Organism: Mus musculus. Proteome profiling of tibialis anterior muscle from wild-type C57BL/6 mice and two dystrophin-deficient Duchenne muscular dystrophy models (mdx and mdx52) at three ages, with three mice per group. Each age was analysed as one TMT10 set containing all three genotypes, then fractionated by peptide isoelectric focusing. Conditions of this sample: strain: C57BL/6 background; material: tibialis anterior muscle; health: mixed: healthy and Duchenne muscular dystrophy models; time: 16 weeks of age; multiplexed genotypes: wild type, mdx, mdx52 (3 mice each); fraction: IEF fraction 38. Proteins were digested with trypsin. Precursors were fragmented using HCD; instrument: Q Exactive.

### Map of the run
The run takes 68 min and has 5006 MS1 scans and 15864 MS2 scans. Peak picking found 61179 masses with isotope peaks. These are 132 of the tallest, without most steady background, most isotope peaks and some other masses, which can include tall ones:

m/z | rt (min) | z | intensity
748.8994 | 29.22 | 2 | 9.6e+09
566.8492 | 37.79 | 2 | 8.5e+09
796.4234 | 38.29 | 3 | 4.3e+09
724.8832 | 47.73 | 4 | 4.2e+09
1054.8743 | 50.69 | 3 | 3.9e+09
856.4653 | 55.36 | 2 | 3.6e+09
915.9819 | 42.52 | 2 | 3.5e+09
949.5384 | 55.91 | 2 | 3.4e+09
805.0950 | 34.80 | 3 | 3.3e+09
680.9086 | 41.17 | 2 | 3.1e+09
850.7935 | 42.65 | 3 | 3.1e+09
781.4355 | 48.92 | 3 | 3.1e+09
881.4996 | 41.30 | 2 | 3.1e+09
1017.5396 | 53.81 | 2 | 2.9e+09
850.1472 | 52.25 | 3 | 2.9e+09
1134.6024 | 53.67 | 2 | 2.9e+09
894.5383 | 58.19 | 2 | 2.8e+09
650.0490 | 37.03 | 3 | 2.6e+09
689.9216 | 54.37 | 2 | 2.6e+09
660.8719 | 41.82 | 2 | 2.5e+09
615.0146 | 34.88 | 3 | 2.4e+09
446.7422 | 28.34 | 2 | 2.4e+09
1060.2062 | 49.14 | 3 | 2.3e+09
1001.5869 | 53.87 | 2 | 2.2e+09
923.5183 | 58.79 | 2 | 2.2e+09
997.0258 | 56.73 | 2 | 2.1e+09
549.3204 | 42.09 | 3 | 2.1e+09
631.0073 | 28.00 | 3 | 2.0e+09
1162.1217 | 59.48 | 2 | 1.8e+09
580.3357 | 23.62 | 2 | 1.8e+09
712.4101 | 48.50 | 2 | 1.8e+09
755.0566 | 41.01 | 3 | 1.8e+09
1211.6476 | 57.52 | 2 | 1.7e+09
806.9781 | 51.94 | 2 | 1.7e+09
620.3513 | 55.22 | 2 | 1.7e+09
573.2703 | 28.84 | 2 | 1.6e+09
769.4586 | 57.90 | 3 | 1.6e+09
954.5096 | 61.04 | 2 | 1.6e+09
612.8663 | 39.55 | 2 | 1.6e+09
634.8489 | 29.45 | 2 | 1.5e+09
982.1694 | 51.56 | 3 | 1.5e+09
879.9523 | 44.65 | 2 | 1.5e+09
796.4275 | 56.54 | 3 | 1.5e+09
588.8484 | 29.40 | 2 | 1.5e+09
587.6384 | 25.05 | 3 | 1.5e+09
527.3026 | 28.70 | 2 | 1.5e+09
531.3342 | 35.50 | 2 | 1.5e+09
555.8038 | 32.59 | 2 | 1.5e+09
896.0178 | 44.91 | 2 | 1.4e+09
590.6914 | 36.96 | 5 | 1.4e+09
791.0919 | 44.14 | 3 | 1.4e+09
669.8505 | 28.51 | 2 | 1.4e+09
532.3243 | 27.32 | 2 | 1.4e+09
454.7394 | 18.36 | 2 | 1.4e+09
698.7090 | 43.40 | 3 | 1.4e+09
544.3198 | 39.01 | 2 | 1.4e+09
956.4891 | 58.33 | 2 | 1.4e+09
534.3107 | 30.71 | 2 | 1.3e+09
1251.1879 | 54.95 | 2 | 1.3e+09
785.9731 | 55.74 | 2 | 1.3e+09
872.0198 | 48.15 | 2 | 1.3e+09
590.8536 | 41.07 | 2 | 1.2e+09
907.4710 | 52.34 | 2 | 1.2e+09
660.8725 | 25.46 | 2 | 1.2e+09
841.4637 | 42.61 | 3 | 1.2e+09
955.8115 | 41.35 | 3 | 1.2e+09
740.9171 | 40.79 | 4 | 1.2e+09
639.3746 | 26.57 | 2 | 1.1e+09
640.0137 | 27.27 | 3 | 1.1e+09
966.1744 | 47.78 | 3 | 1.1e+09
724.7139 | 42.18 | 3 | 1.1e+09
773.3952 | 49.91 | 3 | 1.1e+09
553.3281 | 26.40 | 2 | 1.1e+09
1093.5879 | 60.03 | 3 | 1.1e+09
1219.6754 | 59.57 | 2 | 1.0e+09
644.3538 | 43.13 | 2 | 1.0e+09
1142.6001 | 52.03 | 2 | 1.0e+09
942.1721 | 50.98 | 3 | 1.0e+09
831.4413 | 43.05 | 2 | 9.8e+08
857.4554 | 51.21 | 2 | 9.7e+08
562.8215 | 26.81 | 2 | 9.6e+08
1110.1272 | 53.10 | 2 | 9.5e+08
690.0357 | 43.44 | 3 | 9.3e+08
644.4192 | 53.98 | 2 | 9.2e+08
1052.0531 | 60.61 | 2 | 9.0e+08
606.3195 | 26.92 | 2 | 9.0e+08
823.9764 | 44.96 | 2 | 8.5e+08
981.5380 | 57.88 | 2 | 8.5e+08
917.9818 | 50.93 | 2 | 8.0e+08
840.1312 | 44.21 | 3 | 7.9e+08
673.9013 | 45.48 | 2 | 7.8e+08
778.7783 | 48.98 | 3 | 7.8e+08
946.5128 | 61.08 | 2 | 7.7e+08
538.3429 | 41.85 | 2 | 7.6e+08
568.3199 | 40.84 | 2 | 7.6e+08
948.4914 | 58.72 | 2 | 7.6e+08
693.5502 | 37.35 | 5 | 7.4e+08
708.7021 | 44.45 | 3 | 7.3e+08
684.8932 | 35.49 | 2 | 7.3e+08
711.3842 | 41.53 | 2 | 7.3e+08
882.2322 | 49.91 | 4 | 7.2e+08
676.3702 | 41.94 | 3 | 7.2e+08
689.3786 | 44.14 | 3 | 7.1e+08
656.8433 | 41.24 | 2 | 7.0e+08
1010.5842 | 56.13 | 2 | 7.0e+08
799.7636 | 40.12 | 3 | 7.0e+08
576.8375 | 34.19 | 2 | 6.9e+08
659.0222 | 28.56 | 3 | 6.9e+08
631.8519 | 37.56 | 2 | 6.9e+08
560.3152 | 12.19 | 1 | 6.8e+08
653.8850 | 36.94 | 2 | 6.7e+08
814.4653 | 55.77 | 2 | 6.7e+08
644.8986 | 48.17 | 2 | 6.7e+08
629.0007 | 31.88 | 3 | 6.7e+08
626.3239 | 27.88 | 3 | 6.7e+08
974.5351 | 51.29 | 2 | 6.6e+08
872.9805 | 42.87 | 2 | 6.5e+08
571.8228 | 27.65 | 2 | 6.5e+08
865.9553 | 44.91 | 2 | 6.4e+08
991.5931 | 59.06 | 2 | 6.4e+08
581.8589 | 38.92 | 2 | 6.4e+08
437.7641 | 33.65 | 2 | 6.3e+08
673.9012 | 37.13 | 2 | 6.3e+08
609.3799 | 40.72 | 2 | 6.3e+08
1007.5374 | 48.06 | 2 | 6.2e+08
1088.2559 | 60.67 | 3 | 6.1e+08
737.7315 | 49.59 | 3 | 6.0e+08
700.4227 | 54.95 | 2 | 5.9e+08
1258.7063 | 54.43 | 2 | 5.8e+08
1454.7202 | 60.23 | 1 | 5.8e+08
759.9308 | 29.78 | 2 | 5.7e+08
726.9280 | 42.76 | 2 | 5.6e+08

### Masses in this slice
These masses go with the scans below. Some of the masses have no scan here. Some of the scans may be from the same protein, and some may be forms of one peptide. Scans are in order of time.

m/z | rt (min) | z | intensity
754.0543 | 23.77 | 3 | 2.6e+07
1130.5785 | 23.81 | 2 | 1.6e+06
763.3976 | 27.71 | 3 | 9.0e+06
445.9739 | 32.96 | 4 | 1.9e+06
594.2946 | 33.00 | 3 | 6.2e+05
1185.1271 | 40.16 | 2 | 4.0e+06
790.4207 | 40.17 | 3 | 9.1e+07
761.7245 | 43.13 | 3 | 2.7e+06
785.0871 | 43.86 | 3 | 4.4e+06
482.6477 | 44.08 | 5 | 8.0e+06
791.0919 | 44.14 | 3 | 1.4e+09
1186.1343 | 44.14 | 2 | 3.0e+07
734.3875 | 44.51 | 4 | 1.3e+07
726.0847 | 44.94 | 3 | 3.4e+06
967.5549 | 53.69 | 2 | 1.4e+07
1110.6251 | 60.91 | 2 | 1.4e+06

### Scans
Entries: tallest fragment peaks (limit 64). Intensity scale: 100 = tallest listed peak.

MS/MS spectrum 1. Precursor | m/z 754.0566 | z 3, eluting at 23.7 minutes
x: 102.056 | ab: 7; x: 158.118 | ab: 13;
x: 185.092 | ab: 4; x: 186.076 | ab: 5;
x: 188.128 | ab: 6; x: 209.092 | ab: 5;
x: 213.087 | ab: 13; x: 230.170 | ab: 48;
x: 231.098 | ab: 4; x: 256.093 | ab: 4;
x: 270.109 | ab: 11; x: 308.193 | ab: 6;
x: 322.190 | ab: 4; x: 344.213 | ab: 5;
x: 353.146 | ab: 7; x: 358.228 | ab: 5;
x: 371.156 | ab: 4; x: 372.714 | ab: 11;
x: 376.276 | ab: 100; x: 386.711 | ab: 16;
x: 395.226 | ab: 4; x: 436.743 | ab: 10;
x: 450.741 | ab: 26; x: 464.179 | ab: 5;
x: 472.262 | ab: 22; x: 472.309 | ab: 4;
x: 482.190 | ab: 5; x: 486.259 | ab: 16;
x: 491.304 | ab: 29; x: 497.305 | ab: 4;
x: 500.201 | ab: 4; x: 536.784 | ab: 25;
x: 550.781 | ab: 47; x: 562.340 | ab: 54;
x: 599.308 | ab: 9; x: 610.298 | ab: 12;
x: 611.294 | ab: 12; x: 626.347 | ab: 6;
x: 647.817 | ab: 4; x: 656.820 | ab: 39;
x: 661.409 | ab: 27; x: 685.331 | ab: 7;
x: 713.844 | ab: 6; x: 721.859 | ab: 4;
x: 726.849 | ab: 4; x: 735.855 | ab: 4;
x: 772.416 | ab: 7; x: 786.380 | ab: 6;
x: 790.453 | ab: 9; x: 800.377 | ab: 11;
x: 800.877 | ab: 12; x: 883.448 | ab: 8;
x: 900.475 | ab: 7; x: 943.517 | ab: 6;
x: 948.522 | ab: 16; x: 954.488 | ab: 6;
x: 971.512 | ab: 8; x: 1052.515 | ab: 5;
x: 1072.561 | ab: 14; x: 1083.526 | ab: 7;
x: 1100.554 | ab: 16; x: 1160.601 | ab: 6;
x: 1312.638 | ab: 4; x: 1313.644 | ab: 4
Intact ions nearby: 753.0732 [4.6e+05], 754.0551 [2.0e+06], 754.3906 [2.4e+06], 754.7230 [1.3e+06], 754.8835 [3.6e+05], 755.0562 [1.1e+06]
Best candidate: [TMT6plex]-QREEQAEPDGTEVADK[TMT6plex]
Assignment confidence: almost certain, 99%
Ion assignments:
ion	m/z
y1	376.28
y2	491.30
y3	562.34
y4	661.41
y5	790.45
y7	948.52
y9	1160.60
b1	358.23
b3++	322.19
b4	772.42
b4++	386.71
b5	900.48
b5++	450.74
b6	971.51
b6++	486.26
b7	1100.55
b7++	550.78
b8++	599.31
b9	1312.64
b9++	656.82
b10++	685.33
b11++	735.86
b12++	800.38
y13-NH3++	800.88
b2-NH3	497.31
b3-NH3	626.35
b5-NH3	883.45
b6-NH3	954.49
b7-NH3	1083.53
b9-H2O++	647.82
b11-H2O++	726.85
a6	943.52
a7	1072.56
internal PD-CO	185.09
internal PD	213.09
internal TE	231.10
internal PDG	270.11
internal PDGT	371.16
internal PDGTE	500.20
imm E	102.06
cleaved tag	230.17
b9 M+1	1313.64

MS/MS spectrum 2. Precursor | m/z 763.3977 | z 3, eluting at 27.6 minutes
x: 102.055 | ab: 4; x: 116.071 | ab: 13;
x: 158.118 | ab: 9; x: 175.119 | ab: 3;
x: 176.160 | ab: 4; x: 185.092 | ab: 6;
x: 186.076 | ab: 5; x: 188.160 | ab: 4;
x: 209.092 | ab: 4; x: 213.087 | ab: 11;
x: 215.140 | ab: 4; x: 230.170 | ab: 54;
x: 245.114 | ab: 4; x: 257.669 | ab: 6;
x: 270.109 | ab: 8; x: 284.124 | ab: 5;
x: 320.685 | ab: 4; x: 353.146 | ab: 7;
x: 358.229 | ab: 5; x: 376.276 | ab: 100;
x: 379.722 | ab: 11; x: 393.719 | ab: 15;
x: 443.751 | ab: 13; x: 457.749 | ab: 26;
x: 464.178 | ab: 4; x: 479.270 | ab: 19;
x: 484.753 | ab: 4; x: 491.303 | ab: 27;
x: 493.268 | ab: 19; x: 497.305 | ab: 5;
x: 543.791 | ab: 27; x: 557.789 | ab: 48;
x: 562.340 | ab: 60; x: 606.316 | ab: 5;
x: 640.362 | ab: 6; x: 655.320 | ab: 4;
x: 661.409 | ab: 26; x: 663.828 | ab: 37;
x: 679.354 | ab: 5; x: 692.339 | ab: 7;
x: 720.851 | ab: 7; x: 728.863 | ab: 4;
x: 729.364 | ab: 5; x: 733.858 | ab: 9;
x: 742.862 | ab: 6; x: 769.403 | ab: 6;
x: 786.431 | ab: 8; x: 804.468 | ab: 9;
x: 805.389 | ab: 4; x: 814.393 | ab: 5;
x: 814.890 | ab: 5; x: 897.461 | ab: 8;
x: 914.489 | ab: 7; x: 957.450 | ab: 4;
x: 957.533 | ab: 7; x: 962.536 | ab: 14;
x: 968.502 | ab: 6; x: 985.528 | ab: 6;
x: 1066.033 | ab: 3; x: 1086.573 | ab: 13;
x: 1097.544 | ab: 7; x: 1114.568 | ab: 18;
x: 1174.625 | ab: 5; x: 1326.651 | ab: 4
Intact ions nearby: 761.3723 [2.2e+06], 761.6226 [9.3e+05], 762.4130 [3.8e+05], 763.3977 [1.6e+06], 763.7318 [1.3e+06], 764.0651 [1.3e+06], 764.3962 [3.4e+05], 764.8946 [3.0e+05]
Compared with scan 1, the neutral mass is about 28.02 Da heavier. Shared peaks include that scan's b1, y1, y2, y3 and y4. Shifted by that mass, divided by the ion's charge: that scan's b12++ to 814.39.
Best candidate: [TMT6plex]-QRE[Methyl]EQAEPDGTE[Methyl]VADK[TMT6plex]
Assignment confidence: more likely than not, 80%
Not ruled out: [TMT6plex]-QREE[Methyl]QAEPDGTE[Methyl]VADK[TMT6plex] (less likely, 10%)
Ion assignments (top candidate):
ion	m/z
y1	376.28
y2	491.30
y3	562.34
y4	661.41
y5	804.47
y7	962.54
y9	1174.63
b1	358.23
b2++	257.67
b4	786.43
b4++	393.72
b5	914.49
b5++	457.75
b6	985.53
b6++	493.27
b7	1114.57
b7++	557.79
b8++	606.32
b9	1326.65
b9++	663.83
b10++	692.34
b11++	742.86
b12++	814.39
b2-NH3	497.31
b3-NH3	640.36
b3-NH3++	320.69
b4-NH3	769.40
b5-NH3	897.46
b6-NH3	968.50
b6-NH3++	484.75
b7-NH3	1097.54
b9-NH3++	655.32
b11-H2O++	733.86
b12-H2O++	805.39
a6	957.53
a7	1086.57
internal PD-CO	185.09
internal PD	213.09
internal TE[Methyl]	245.11
internal PDG	270.11
imm E	102.06
cleaved tag	230.17
b12++ M+1	814.89

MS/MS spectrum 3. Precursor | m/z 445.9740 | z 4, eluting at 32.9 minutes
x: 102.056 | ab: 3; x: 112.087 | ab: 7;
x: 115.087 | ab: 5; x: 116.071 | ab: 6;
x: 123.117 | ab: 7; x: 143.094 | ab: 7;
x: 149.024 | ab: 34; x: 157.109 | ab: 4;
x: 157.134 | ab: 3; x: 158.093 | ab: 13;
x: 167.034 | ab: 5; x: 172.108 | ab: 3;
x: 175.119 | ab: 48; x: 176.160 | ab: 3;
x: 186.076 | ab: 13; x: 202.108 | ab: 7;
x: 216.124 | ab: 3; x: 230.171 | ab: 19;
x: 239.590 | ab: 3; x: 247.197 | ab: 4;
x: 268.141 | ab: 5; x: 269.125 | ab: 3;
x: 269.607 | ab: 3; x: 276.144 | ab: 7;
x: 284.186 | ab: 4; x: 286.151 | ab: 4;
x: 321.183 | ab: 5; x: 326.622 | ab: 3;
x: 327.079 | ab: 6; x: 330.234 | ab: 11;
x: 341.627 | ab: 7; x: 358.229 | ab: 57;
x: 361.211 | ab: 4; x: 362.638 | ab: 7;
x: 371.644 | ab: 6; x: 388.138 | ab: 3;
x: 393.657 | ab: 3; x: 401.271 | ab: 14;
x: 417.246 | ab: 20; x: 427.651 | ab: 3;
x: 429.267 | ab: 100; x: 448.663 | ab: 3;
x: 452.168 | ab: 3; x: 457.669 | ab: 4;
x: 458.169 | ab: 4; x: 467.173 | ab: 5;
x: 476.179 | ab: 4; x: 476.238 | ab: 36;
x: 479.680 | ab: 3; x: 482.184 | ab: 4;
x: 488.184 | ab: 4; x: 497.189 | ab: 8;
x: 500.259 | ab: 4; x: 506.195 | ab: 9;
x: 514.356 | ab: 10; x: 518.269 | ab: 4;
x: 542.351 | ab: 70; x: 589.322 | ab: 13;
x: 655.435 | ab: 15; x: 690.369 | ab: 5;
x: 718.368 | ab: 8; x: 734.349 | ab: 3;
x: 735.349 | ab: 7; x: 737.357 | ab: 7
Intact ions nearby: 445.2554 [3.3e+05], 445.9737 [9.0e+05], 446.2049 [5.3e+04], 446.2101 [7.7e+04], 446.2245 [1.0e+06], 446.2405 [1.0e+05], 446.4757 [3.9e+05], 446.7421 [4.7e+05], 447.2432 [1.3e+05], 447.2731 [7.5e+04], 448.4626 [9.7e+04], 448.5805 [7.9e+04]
Best candidate: [TMT6plex]-QALIAPGDTESQQR and a calcium ion in place of two protons (+37.947 Da), position not fixed by the fragments
Assignment confidence: highly likely, 90%
Ion assignments:
ion	m/z
y1	175.12
y3++	216.12
y4	518.27
y6++	393.66
y8++	479.68
b1	358.23
b2	429.27
b3	542.35
b4	655.44
y1-H2O	157.11
y1-NH3	158.09
y2-NH3	286.15
y4-H2O	500.26
a1	330.23
a2	401.27
a3	514.36
imm R-NH3	112.09
cleaved tag	230.17

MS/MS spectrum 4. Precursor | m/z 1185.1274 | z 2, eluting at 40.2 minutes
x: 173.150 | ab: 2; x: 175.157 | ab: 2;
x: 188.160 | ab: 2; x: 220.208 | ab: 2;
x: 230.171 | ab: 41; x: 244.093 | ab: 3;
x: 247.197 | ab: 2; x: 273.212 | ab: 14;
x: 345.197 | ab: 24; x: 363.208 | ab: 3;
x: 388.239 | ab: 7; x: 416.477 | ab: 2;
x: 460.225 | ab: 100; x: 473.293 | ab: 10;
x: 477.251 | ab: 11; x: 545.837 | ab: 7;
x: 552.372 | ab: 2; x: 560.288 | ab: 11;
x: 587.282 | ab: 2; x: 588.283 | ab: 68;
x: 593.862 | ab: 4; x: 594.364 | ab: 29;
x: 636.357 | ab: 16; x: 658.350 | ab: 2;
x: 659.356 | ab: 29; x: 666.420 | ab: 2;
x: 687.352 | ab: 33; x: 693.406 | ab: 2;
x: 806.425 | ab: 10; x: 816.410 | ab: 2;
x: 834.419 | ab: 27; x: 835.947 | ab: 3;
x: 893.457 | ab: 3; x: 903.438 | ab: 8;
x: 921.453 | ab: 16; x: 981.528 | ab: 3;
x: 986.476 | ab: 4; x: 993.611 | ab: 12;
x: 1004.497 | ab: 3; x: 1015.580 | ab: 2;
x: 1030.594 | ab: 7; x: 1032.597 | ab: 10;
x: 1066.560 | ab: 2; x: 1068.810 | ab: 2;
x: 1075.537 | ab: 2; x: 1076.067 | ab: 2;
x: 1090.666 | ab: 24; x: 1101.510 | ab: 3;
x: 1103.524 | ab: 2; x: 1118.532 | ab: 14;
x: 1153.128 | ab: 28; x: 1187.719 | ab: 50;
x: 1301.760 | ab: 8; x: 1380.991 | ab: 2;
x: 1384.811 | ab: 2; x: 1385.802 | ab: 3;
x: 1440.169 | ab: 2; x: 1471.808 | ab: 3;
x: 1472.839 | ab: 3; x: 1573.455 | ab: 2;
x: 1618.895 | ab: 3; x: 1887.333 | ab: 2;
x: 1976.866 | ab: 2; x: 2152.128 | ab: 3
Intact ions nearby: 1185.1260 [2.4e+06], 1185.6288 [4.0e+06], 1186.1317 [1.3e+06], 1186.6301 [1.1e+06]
Best candidate: [TMT6plex]-DDQVFSM[Oxidation]NPPK[TMT6plex]YD[Dehydrated]K[TMT6plex]
Assignment confidence: highly likely, 90%
Ion assignments:
ion	m/z
y2	473.29
y3	636.36
y4	993.61
y5	1090.67
y6	1187.72
y7	1301.76
b1	345.20
b2	460.23
b3	588.28
b4	687.35
b5	834.42
b6	921.45
y10-CH4SO	1618.90
b5-H2O	816.41
b6-H2O	903.44
b8-CH4SO	1118.53
a3	560.29
a4	659.36
a5	806.43
a6	893.46
parent-CH4SO++	1153.13
internal DQ	244.09
internal PPK[TMT6plex]	552.37
cleaved tag	230.17

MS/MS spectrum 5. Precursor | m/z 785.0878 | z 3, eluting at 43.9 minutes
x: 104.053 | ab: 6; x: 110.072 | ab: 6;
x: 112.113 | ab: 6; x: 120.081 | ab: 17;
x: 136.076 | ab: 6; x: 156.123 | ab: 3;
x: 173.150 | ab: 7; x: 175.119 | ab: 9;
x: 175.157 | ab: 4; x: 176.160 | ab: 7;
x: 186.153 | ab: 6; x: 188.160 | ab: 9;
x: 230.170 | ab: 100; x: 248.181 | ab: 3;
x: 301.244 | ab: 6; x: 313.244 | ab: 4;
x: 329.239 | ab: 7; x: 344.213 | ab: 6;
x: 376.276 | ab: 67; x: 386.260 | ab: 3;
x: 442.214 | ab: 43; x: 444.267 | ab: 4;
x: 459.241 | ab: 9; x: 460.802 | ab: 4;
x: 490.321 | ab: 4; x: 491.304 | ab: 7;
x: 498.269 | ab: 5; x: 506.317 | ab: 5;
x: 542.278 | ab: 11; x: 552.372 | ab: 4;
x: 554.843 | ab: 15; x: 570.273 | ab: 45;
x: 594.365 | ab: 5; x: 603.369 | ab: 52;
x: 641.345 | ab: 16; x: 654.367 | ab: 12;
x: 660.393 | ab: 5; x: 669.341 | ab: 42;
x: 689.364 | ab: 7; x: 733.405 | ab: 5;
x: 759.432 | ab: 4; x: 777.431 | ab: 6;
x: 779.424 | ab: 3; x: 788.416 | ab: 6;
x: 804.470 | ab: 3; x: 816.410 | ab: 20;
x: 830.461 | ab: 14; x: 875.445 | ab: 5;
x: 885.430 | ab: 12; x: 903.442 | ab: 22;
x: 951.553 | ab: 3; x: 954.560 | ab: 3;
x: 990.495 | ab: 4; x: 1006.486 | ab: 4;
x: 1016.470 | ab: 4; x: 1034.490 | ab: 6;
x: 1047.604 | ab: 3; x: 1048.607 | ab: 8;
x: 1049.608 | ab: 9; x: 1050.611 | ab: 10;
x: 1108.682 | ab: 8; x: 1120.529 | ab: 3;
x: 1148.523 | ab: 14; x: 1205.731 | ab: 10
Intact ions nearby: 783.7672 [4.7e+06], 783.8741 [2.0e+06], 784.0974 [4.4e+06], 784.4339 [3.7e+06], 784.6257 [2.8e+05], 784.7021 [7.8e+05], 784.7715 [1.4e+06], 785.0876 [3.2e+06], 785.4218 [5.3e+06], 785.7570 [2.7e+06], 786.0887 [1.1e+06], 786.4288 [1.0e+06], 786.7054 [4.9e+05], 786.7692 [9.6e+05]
Best candidate: [TMT6plex]-D[Dehydrated]DQVFSMNPPK[TMT6plex]YDK[TMT6plex]
Assignment confidence: about even, 45%
Not ruled out: [TMT6plex]-DD[Dehydrated]QVFSMNPPK[TMT6plex]YDK[TMT6plex] (about even, 45%)
Ion assignments (top candidate):
ion	m/z
y1	376.28
y2	491.30
y3	654.37
y4++	506.32
y5	1108.68
y5++	554.84
y6	1205.73
y6++	603.37
y7++	660.39
b2	442.21
b3	570.27
b4	669.34
b5	816.41
b6	903.44
b7	1034.49
b8	1148.52
y6-H2O++	594.37
b6-H2O	885.43
b7-H2O	1016.47
a3	542.28
a4	641.35
a5	788.42
a6	875.45
a7	1006.49
a8	1120.53
internal PPK[TMT6plex]	552.37
internal PK[TMT6plex]YD	733.41
internal PPK[TMT6plex]YD	830.46
imm M	104.05
imm F	120.08
imm Y	136.08
cleaved tag	230.17

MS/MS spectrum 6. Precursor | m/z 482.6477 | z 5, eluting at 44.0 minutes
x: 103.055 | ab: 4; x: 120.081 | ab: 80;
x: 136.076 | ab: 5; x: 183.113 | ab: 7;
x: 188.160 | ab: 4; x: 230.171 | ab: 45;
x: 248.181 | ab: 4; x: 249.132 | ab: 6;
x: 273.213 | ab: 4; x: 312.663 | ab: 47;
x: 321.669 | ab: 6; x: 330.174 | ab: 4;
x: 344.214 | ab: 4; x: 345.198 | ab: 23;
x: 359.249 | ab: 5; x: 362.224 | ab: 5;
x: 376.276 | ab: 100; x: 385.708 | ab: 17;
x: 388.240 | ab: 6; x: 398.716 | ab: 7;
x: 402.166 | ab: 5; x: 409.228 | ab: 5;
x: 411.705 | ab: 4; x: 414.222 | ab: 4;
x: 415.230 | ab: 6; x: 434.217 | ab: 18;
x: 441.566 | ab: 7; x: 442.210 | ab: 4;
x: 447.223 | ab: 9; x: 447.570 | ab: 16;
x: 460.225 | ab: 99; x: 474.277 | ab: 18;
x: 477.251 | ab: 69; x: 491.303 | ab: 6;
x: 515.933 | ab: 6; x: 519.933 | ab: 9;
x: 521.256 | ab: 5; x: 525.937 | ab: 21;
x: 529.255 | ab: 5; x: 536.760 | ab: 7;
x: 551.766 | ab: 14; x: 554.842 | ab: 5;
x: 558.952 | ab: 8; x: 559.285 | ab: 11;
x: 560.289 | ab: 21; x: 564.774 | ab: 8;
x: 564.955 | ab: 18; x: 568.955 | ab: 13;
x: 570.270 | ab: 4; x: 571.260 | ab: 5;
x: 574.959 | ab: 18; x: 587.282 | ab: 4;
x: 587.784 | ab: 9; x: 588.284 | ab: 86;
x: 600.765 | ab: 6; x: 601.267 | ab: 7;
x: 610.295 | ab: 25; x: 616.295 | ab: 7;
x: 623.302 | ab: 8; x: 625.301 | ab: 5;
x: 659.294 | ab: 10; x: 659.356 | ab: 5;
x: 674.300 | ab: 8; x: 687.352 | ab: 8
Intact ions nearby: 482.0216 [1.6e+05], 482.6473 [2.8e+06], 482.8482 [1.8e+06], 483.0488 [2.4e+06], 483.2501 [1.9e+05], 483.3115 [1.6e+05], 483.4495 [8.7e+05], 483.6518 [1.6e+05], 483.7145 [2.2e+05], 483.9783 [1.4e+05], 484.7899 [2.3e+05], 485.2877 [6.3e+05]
Against scan 4, this peptide measures about 39.96 Da heavier. Recurring here: that scan's b1, b2, b3 and b4.
Best candidate: [TMT6plex]-DDQVFSMNPPK[TMT6plex]YDK[TMT6plex] with a calcium ion in place of two protons (+37.947 Da) (unlocalised)
Assignment confidence: highly likely, 90%
Ion assignments:
ion	m/z
y1	376.28
y2	529.26
y6+++	415.23
y9+++	525.94
y10+++	574.96
b1	345.20
b2	460.23
b3	588.28
b4	687.35
y1-NH3	359.25
y3-H2O	674.30
b2-H2O	442.21
b3-H2O	570.27
b3-NH3	571.26
a3	560.29
a4	659.36
imm F	120.08
imm Y	136.08
cleaved tag	230.17

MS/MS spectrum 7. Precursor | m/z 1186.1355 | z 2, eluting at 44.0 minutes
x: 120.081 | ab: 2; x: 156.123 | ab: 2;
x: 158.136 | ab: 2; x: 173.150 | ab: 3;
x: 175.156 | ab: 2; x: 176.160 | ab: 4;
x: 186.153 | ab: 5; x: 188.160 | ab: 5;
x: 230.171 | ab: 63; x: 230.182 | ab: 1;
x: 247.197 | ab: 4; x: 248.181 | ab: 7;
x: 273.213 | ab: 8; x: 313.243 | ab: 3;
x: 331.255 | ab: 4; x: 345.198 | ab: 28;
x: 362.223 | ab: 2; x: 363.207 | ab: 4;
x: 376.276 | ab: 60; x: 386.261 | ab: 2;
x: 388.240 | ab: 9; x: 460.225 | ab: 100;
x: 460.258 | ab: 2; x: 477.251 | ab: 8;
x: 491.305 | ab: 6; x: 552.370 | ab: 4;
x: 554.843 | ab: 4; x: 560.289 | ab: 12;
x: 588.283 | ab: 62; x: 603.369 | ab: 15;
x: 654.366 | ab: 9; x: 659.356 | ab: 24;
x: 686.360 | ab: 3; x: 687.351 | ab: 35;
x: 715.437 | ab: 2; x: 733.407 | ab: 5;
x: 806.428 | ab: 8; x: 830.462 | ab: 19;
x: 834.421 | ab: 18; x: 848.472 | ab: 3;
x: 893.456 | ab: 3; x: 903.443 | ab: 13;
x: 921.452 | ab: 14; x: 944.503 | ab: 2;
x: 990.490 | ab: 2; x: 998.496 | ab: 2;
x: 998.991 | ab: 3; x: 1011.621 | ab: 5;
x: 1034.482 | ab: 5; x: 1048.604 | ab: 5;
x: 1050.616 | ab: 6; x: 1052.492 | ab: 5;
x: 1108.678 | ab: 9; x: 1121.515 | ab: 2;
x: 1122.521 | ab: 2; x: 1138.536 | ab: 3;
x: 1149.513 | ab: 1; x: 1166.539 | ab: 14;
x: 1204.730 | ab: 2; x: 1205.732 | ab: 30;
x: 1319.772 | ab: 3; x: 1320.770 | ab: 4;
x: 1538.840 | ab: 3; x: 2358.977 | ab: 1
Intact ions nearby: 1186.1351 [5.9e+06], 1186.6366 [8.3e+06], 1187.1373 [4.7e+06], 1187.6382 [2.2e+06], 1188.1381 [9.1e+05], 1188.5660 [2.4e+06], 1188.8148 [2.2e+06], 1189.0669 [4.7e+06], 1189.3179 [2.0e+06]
Against scan 6, the neutral mass is about 37.95 Da lighter. Shared peaks include that scan's b1, b2, b3, b4 and y1. Moved by the same mass: that scan's y2 to 491.31.
Best candidate: [TMT6plex]-DDQVFSMNPPK[TMT6plex]YDK[TMT6plex]
Assignment confidence: almost certain, 99%
Ion assignments:
ion	m/z
y1	376.28
y2	491.31
y3	654.37
y4	1011.62
y5	1108.68
y6	1205.73
y7	1319.77
b1	345.20
b2	460.23
b3	588.28
b4	687.35
b5	834.42
b6	921.45
b7	1052.49
b8	1166.54
b13++	998.50
b6-H2O	903.44
b7-H2O	1034.48
b8-NH3	1149.51
a3	560.29
a4	659.36
a5	806.43
a6	893.46
a8	1138.54
internal PPK[TMT6plex]	552.37
internal PPK[TMT6plex]Y	715.44
internal PK[TMT6plex]YD	733.41
internal PPK[TMT6plex]YD	830.46
imm F	120.08
cleaved tag	230.17
b13++ M+1	998.99
y7 M+1	1320.77

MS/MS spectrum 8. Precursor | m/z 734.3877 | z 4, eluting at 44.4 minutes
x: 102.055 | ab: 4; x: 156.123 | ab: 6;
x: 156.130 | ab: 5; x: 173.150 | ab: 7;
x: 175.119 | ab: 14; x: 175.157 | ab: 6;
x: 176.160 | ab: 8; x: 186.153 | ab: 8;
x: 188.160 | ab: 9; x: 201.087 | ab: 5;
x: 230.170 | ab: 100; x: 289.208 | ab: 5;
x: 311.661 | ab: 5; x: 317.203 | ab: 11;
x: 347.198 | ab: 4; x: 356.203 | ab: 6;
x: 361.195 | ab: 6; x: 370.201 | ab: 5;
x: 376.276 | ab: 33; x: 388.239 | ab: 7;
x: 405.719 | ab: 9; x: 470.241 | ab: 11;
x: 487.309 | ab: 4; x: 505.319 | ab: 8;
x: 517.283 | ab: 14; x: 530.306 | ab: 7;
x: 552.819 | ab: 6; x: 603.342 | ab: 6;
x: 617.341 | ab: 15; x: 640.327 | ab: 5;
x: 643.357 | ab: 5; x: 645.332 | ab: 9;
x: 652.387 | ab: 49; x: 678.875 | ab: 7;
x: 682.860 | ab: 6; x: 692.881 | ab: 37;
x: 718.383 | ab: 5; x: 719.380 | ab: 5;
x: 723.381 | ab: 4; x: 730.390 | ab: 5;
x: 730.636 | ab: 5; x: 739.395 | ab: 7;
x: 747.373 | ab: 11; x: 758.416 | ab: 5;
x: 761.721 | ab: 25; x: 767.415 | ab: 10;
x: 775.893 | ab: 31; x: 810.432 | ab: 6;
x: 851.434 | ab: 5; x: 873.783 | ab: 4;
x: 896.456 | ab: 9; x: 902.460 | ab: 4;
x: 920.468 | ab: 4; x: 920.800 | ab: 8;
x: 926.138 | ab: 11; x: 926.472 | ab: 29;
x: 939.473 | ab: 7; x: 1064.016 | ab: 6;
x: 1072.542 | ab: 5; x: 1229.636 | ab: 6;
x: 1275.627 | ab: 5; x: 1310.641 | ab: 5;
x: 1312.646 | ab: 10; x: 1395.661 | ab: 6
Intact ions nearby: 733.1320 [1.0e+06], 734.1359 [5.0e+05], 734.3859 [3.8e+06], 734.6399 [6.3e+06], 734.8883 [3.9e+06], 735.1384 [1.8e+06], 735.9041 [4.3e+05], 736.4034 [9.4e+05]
Best candidate: [TMT6plex]-SAETEK[TMT6plex]EMAN[Deamidated]MK[TMT6plex]EDFEK[TMT6plex]
Assignment confidence: almost certain, 99%
Ion assignments:
ion	m/z
y1	376.28
y2	505.32
y3	652.39
y4	767.42
y5	896.46
y7++	692.88
y10++	851.43
b1	317.20
b2	388.24
b3	517.28
b5	747.37
b6++	552.82
b7++	617.34
b8++	682.86
b9++	718.38
b10++	775.89
b13+++	723.38
b14+++	761.72
y2-H2O	487.31
a1	289.21
a5	719.38
internal AE	201.09
imm E	102.06
cleaved tag	230.17

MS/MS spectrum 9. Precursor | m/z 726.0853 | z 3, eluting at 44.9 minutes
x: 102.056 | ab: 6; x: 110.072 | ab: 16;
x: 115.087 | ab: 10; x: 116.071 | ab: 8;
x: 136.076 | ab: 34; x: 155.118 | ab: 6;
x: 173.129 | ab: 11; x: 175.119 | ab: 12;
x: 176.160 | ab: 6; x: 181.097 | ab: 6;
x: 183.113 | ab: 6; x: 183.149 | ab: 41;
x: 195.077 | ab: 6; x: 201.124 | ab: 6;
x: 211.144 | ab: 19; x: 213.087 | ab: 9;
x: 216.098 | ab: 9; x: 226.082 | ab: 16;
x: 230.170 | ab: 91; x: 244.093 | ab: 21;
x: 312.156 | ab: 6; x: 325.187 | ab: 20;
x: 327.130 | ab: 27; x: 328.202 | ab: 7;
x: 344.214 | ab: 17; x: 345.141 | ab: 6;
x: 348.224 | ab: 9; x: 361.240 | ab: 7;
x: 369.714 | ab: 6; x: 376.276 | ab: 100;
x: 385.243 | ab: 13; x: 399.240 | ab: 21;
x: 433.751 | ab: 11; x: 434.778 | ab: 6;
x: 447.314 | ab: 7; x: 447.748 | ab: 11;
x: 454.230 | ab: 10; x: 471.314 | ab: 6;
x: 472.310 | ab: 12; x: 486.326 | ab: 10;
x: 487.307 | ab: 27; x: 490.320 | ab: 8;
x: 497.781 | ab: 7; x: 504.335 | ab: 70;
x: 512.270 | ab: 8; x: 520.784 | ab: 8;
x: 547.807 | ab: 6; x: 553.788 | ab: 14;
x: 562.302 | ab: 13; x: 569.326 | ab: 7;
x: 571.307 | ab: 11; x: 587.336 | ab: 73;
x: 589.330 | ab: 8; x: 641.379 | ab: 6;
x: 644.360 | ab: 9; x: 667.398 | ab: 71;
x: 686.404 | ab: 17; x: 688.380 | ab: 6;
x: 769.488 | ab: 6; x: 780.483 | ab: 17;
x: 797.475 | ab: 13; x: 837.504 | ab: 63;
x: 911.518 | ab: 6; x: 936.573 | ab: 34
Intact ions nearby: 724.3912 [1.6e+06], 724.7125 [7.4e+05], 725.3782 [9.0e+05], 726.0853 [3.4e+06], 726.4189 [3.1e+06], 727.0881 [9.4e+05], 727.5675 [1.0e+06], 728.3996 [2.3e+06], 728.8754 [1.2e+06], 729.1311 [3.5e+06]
Best candidate: NK[TMT6plex]DPLNETVVGLYQK[TMT6plex]
Assignment confidence: almost certain, 99%
Ion assignments:
ion	m/z
y1	376.28
y2	504.34
y3	667.40
y4	780.48
y5	837.50
y6	936.57
b2	472.31
b3	587.34
b5	797.48
b5++	399.24
b6	911.52
b7++	520.78
b8++	571.31
y2-H2O	486.33
y2-NH3	487.31
b3-H2O	569.33
b6-NH3++	447.75
b7-NH3++	512.27
b8-H2O++	562.30
internal TV-CO	173.13
internal TV-H2O	183.11
internal PL-CO	183.15
internal TV	201.12
internal PL	211.14
internal DP	213.09
internal NE-CO	216.10
internal NE-H2O	226.08
internal NE	244.09
internal PLN	325.19
internal NET-H2O	327.13
internal NET	345.14
internal PLNE	454.23
imm E	102.06
imm Y	136.08
cleaved tag	230.17

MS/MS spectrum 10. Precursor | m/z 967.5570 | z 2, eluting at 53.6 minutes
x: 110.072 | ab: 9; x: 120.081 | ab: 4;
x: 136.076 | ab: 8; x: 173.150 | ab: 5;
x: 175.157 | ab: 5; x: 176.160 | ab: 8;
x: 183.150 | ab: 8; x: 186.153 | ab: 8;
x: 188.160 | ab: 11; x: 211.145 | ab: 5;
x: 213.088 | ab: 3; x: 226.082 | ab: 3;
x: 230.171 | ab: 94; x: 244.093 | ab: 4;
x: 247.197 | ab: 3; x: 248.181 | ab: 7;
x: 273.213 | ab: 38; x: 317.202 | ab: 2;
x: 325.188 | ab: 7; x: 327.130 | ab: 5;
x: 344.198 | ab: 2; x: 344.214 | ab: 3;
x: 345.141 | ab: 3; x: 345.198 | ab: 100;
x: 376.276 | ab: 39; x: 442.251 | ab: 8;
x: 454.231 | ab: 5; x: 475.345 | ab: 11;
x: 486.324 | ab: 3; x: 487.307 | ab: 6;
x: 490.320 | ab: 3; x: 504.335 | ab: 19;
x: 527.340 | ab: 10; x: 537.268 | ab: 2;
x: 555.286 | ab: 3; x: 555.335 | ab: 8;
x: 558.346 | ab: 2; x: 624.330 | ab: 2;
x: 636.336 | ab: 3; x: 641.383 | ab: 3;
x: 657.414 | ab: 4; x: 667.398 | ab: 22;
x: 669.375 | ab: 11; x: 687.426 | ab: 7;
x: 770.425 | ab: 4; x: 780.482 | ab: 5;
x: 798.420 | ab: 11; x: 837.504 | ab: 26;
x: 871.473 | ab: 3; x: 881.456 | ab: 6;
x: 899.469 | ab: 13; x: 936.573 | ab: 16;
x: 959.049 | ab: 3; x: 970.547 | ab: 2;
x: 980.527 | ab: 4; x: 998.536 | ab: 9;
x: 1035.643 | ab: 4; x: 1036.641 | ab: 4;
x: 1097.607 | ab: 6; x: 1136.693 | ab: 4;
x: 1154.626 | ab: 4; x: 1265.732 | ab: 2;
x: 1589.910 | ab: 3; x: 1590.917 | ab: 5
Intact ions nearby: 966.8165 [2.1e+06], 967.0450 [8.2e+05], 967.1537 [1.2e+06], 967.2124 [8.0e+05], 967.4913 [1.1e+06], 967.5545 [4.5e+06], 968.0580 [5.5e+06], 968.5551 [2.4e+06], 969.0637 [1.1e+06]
Compared with scan 9, this peptide measures about 242.13 Da lighter. The peaks in common include that scan's y1, y2, y3, y4, y5 and y6. Shifted by that mass: scan 9's b3 to 345.20 (b1 here), b5 to 555.34 (b3 here), b6 to 669.38 (b4 here).
Best candidate: [TMT6plex]-DPLNETVVGLYQK[TMT6plex]
Assignment confidence: almost certain, 99%
Ion assignments:
ion	m/z
y1	376.28
y2	504.34
y3	667.40
y4	780.48
y5	837.50
y6	936.57
y7	1035.64
y8	1136.69
y9	1265.73
y12	1589.91
b1	345.20
b2	442.25
b3	555.34
b4	669.38
b5	798.42
b6	899.47
b7	998.54
b8	1097.61
b9	1154.63
y2-H2O	486.32
y2-NH3	487.31
b6-H2O	881.46
b7-H2O	980.53
a1	317.20
a3	527.34
a4	641.38
a5	770.43
a6	871.47
a7	970.55
parent-NH3++	959.05
internal PL-CO	183.15
internal PL	211.15
internal NE-H2O	226.08
internal NE	244.09
internal PLN	325.19
internal NET-H2O	327.13
internal NET	345.14
internal PLNE	454.23
imm Y	136.08
cleaved tag	230.17
y7 M+1	1036.64
y12 M+1	1590.92

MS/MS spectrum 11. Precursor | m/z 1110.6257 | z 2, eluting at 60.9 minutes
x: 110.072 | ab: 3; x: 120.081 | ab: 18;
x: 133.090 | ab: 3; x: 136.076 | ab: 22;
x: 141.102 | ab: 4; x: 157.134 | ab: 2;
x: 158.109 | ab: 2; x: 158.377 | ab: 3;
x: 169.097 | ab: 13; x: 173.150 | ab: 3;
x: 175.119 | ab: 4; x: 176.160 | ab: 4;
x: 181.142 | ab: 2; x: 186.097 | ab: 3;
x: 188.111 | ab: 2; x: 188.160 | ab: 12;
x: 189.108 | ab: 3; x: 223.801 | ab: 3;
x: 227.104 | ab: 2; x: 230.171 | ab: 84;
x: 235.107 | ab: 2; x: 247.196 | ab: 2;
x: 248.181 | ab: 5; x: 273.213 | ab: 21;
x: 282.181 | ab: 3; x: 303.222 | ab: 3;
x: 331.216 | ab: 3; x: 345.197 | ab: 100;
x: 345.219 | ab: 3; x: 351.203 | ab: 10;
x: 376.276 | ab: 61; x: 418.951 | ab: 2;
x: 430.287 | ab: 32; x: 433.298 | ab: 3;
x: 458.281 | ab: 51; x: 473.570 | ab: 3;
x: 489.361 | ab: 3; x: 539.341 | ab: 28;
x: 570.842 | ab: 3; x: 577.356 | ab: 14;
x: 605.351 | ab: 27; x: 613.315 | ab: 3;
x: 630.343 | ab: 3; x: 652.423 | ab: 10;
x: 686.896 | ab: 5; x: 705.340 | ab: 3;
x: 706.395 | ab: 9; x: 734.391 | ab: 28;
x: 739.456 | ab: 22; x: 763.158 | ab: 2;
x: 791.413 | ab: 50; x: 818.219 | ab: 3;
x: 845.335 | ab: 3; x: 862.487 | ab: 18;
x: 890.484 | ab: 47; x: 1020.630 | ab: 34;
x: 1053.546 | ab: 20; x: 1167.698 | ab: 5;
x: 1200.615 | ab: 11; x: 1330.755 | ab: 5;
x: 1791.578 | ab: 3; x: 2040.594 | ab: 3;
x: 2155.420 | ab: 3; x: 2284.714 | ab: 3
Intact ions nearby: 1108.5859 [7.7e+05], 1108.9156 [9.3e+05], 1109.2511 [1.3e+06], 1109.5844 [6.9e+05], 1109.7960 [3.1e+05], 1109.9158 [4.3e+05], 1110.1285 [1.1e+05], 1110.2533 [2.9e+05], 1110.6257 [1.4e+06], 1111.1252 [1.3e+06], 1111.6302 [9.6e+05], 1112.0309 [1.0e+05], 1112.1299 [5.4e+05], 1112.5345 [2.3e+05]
Best candidate: [TMT6plex]-DIFEGVYFPAISLYK[TMT6plex]
Assignment confidence: almost certain, 99%
Ion assignments:
ion	m/z
y1	376.28
y2	539.34
y3	652.42
y4	739.46
y7	1020.63
y8	1167.70
y9	1330.76
b1	345.20
b2	458.28
b3	605.35
b4	734.39
b5	791.41
b6	890.48
b7	1053.55
b8	1200.62
a2	430.29
a3	577.36
a4	706.40
a6	862.49
internal PA-CO	141.10
internal PA	169.10
internal PAI	282.18
imm F	120.08
imm Y	136.08
cleaved tag	230.17

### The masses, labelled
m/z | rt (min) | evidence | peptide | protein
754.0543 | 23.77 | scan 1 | [TMT6plex]-QREEQAEPDGTEVADK[TMT6plex] | Myh4 (or a close relative)
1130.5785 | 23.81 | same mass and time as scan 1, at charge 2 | [TMT6plex]-QREEQAEPDGTEVADK[TMT6plex] | Myh4 (or a close relative)
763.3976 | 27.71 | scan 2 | [TMT6plex]-QRE[Methyl]EQAEPDGTE[Methyl]VADK[TMT6plex] (site uncertain) | Myh4 (or a close relative)
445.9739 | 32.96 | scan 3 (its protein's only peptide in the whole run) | [TMT6plex]-QALIAPGDTESQQR and a calcium ion in place of two protons (+37.947 Da), position not fixed by the fragments | Tln2 (rests on one peptide)
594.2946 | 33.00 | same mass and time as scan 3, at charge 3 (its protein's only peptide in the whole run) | [TMT6plex]-QALIAPGDTESQQR + a calcium ion in place of two protons (+37.947 Da) (site open) | Tln2 (rests on one peptide)
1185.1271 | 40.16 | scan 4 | [TMT6plex]-DDQVFSM[Oxidation]NPPK[TMT6plex]YD[Dehydrated]K[TMT6plex] | Myh4
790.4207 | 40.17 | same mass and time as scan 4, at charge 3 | [TMT6plex]-DDQVFSM[Oxidation]NPPK[TMT6plex]YD[Dehydrated]K[TMT6plex] | Myh4
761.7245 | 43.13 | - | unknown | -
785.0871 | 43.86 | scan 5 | [TMT6plex]-D[Dehydrated]DQVFSMNPPK[TMT6plex]YDK[TMT6plex] (site uncertain) | Myh4
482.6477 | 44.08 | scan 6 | [TMT6plex]-DDQVFSMNPPK[TMT6plex]YDK[TMT6plex] with a calcium ion in place of two protons (+37.947 Da) (unlocalised) | Myh4
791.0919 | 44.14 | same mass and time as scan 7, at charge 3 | [TMT6plex]-DDQVFSMNPPK[TMT6plex]YDK[TMT6plex] | Myh4
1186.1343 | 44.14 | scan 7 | [TMT6plex]-DDQVFSMNPPK[TMT6plex]YDK[TMT6plex] | Myh4
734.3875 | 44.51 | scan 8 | [TMT6plex]-SAETEK[TMT6plex]EMAN[Deamidated]MK[TMT6plex]EDFEK[TMT6plex] | Myh4
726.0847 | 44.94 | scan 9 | NK[TMT6plex]DPLNETVVGLYQK[TMT6plex] | Myh4 (or a close relative)
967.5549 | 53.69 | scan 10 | [TMT6plex]-DPLNETVVGLYQK[TMT6plex] | Myh4 (or a close relative)
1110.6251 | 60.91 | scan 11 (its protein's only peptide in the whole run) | [TMT6plex]-DIFEGVYFPAISLYK[TMT6plex] | Ash2l (rests on one peptide)

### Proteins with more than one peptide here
- Scans 1, 2, 4, 5, 6, 7, 8, 9 and 10: 5 peptides of Myosin-4 (Myh4, Q5SX39). These scans cover residues 74-87, 371-386, 600-614 and 846-862 of its 1939 residues. 3 of the peptides could also come from a close relative.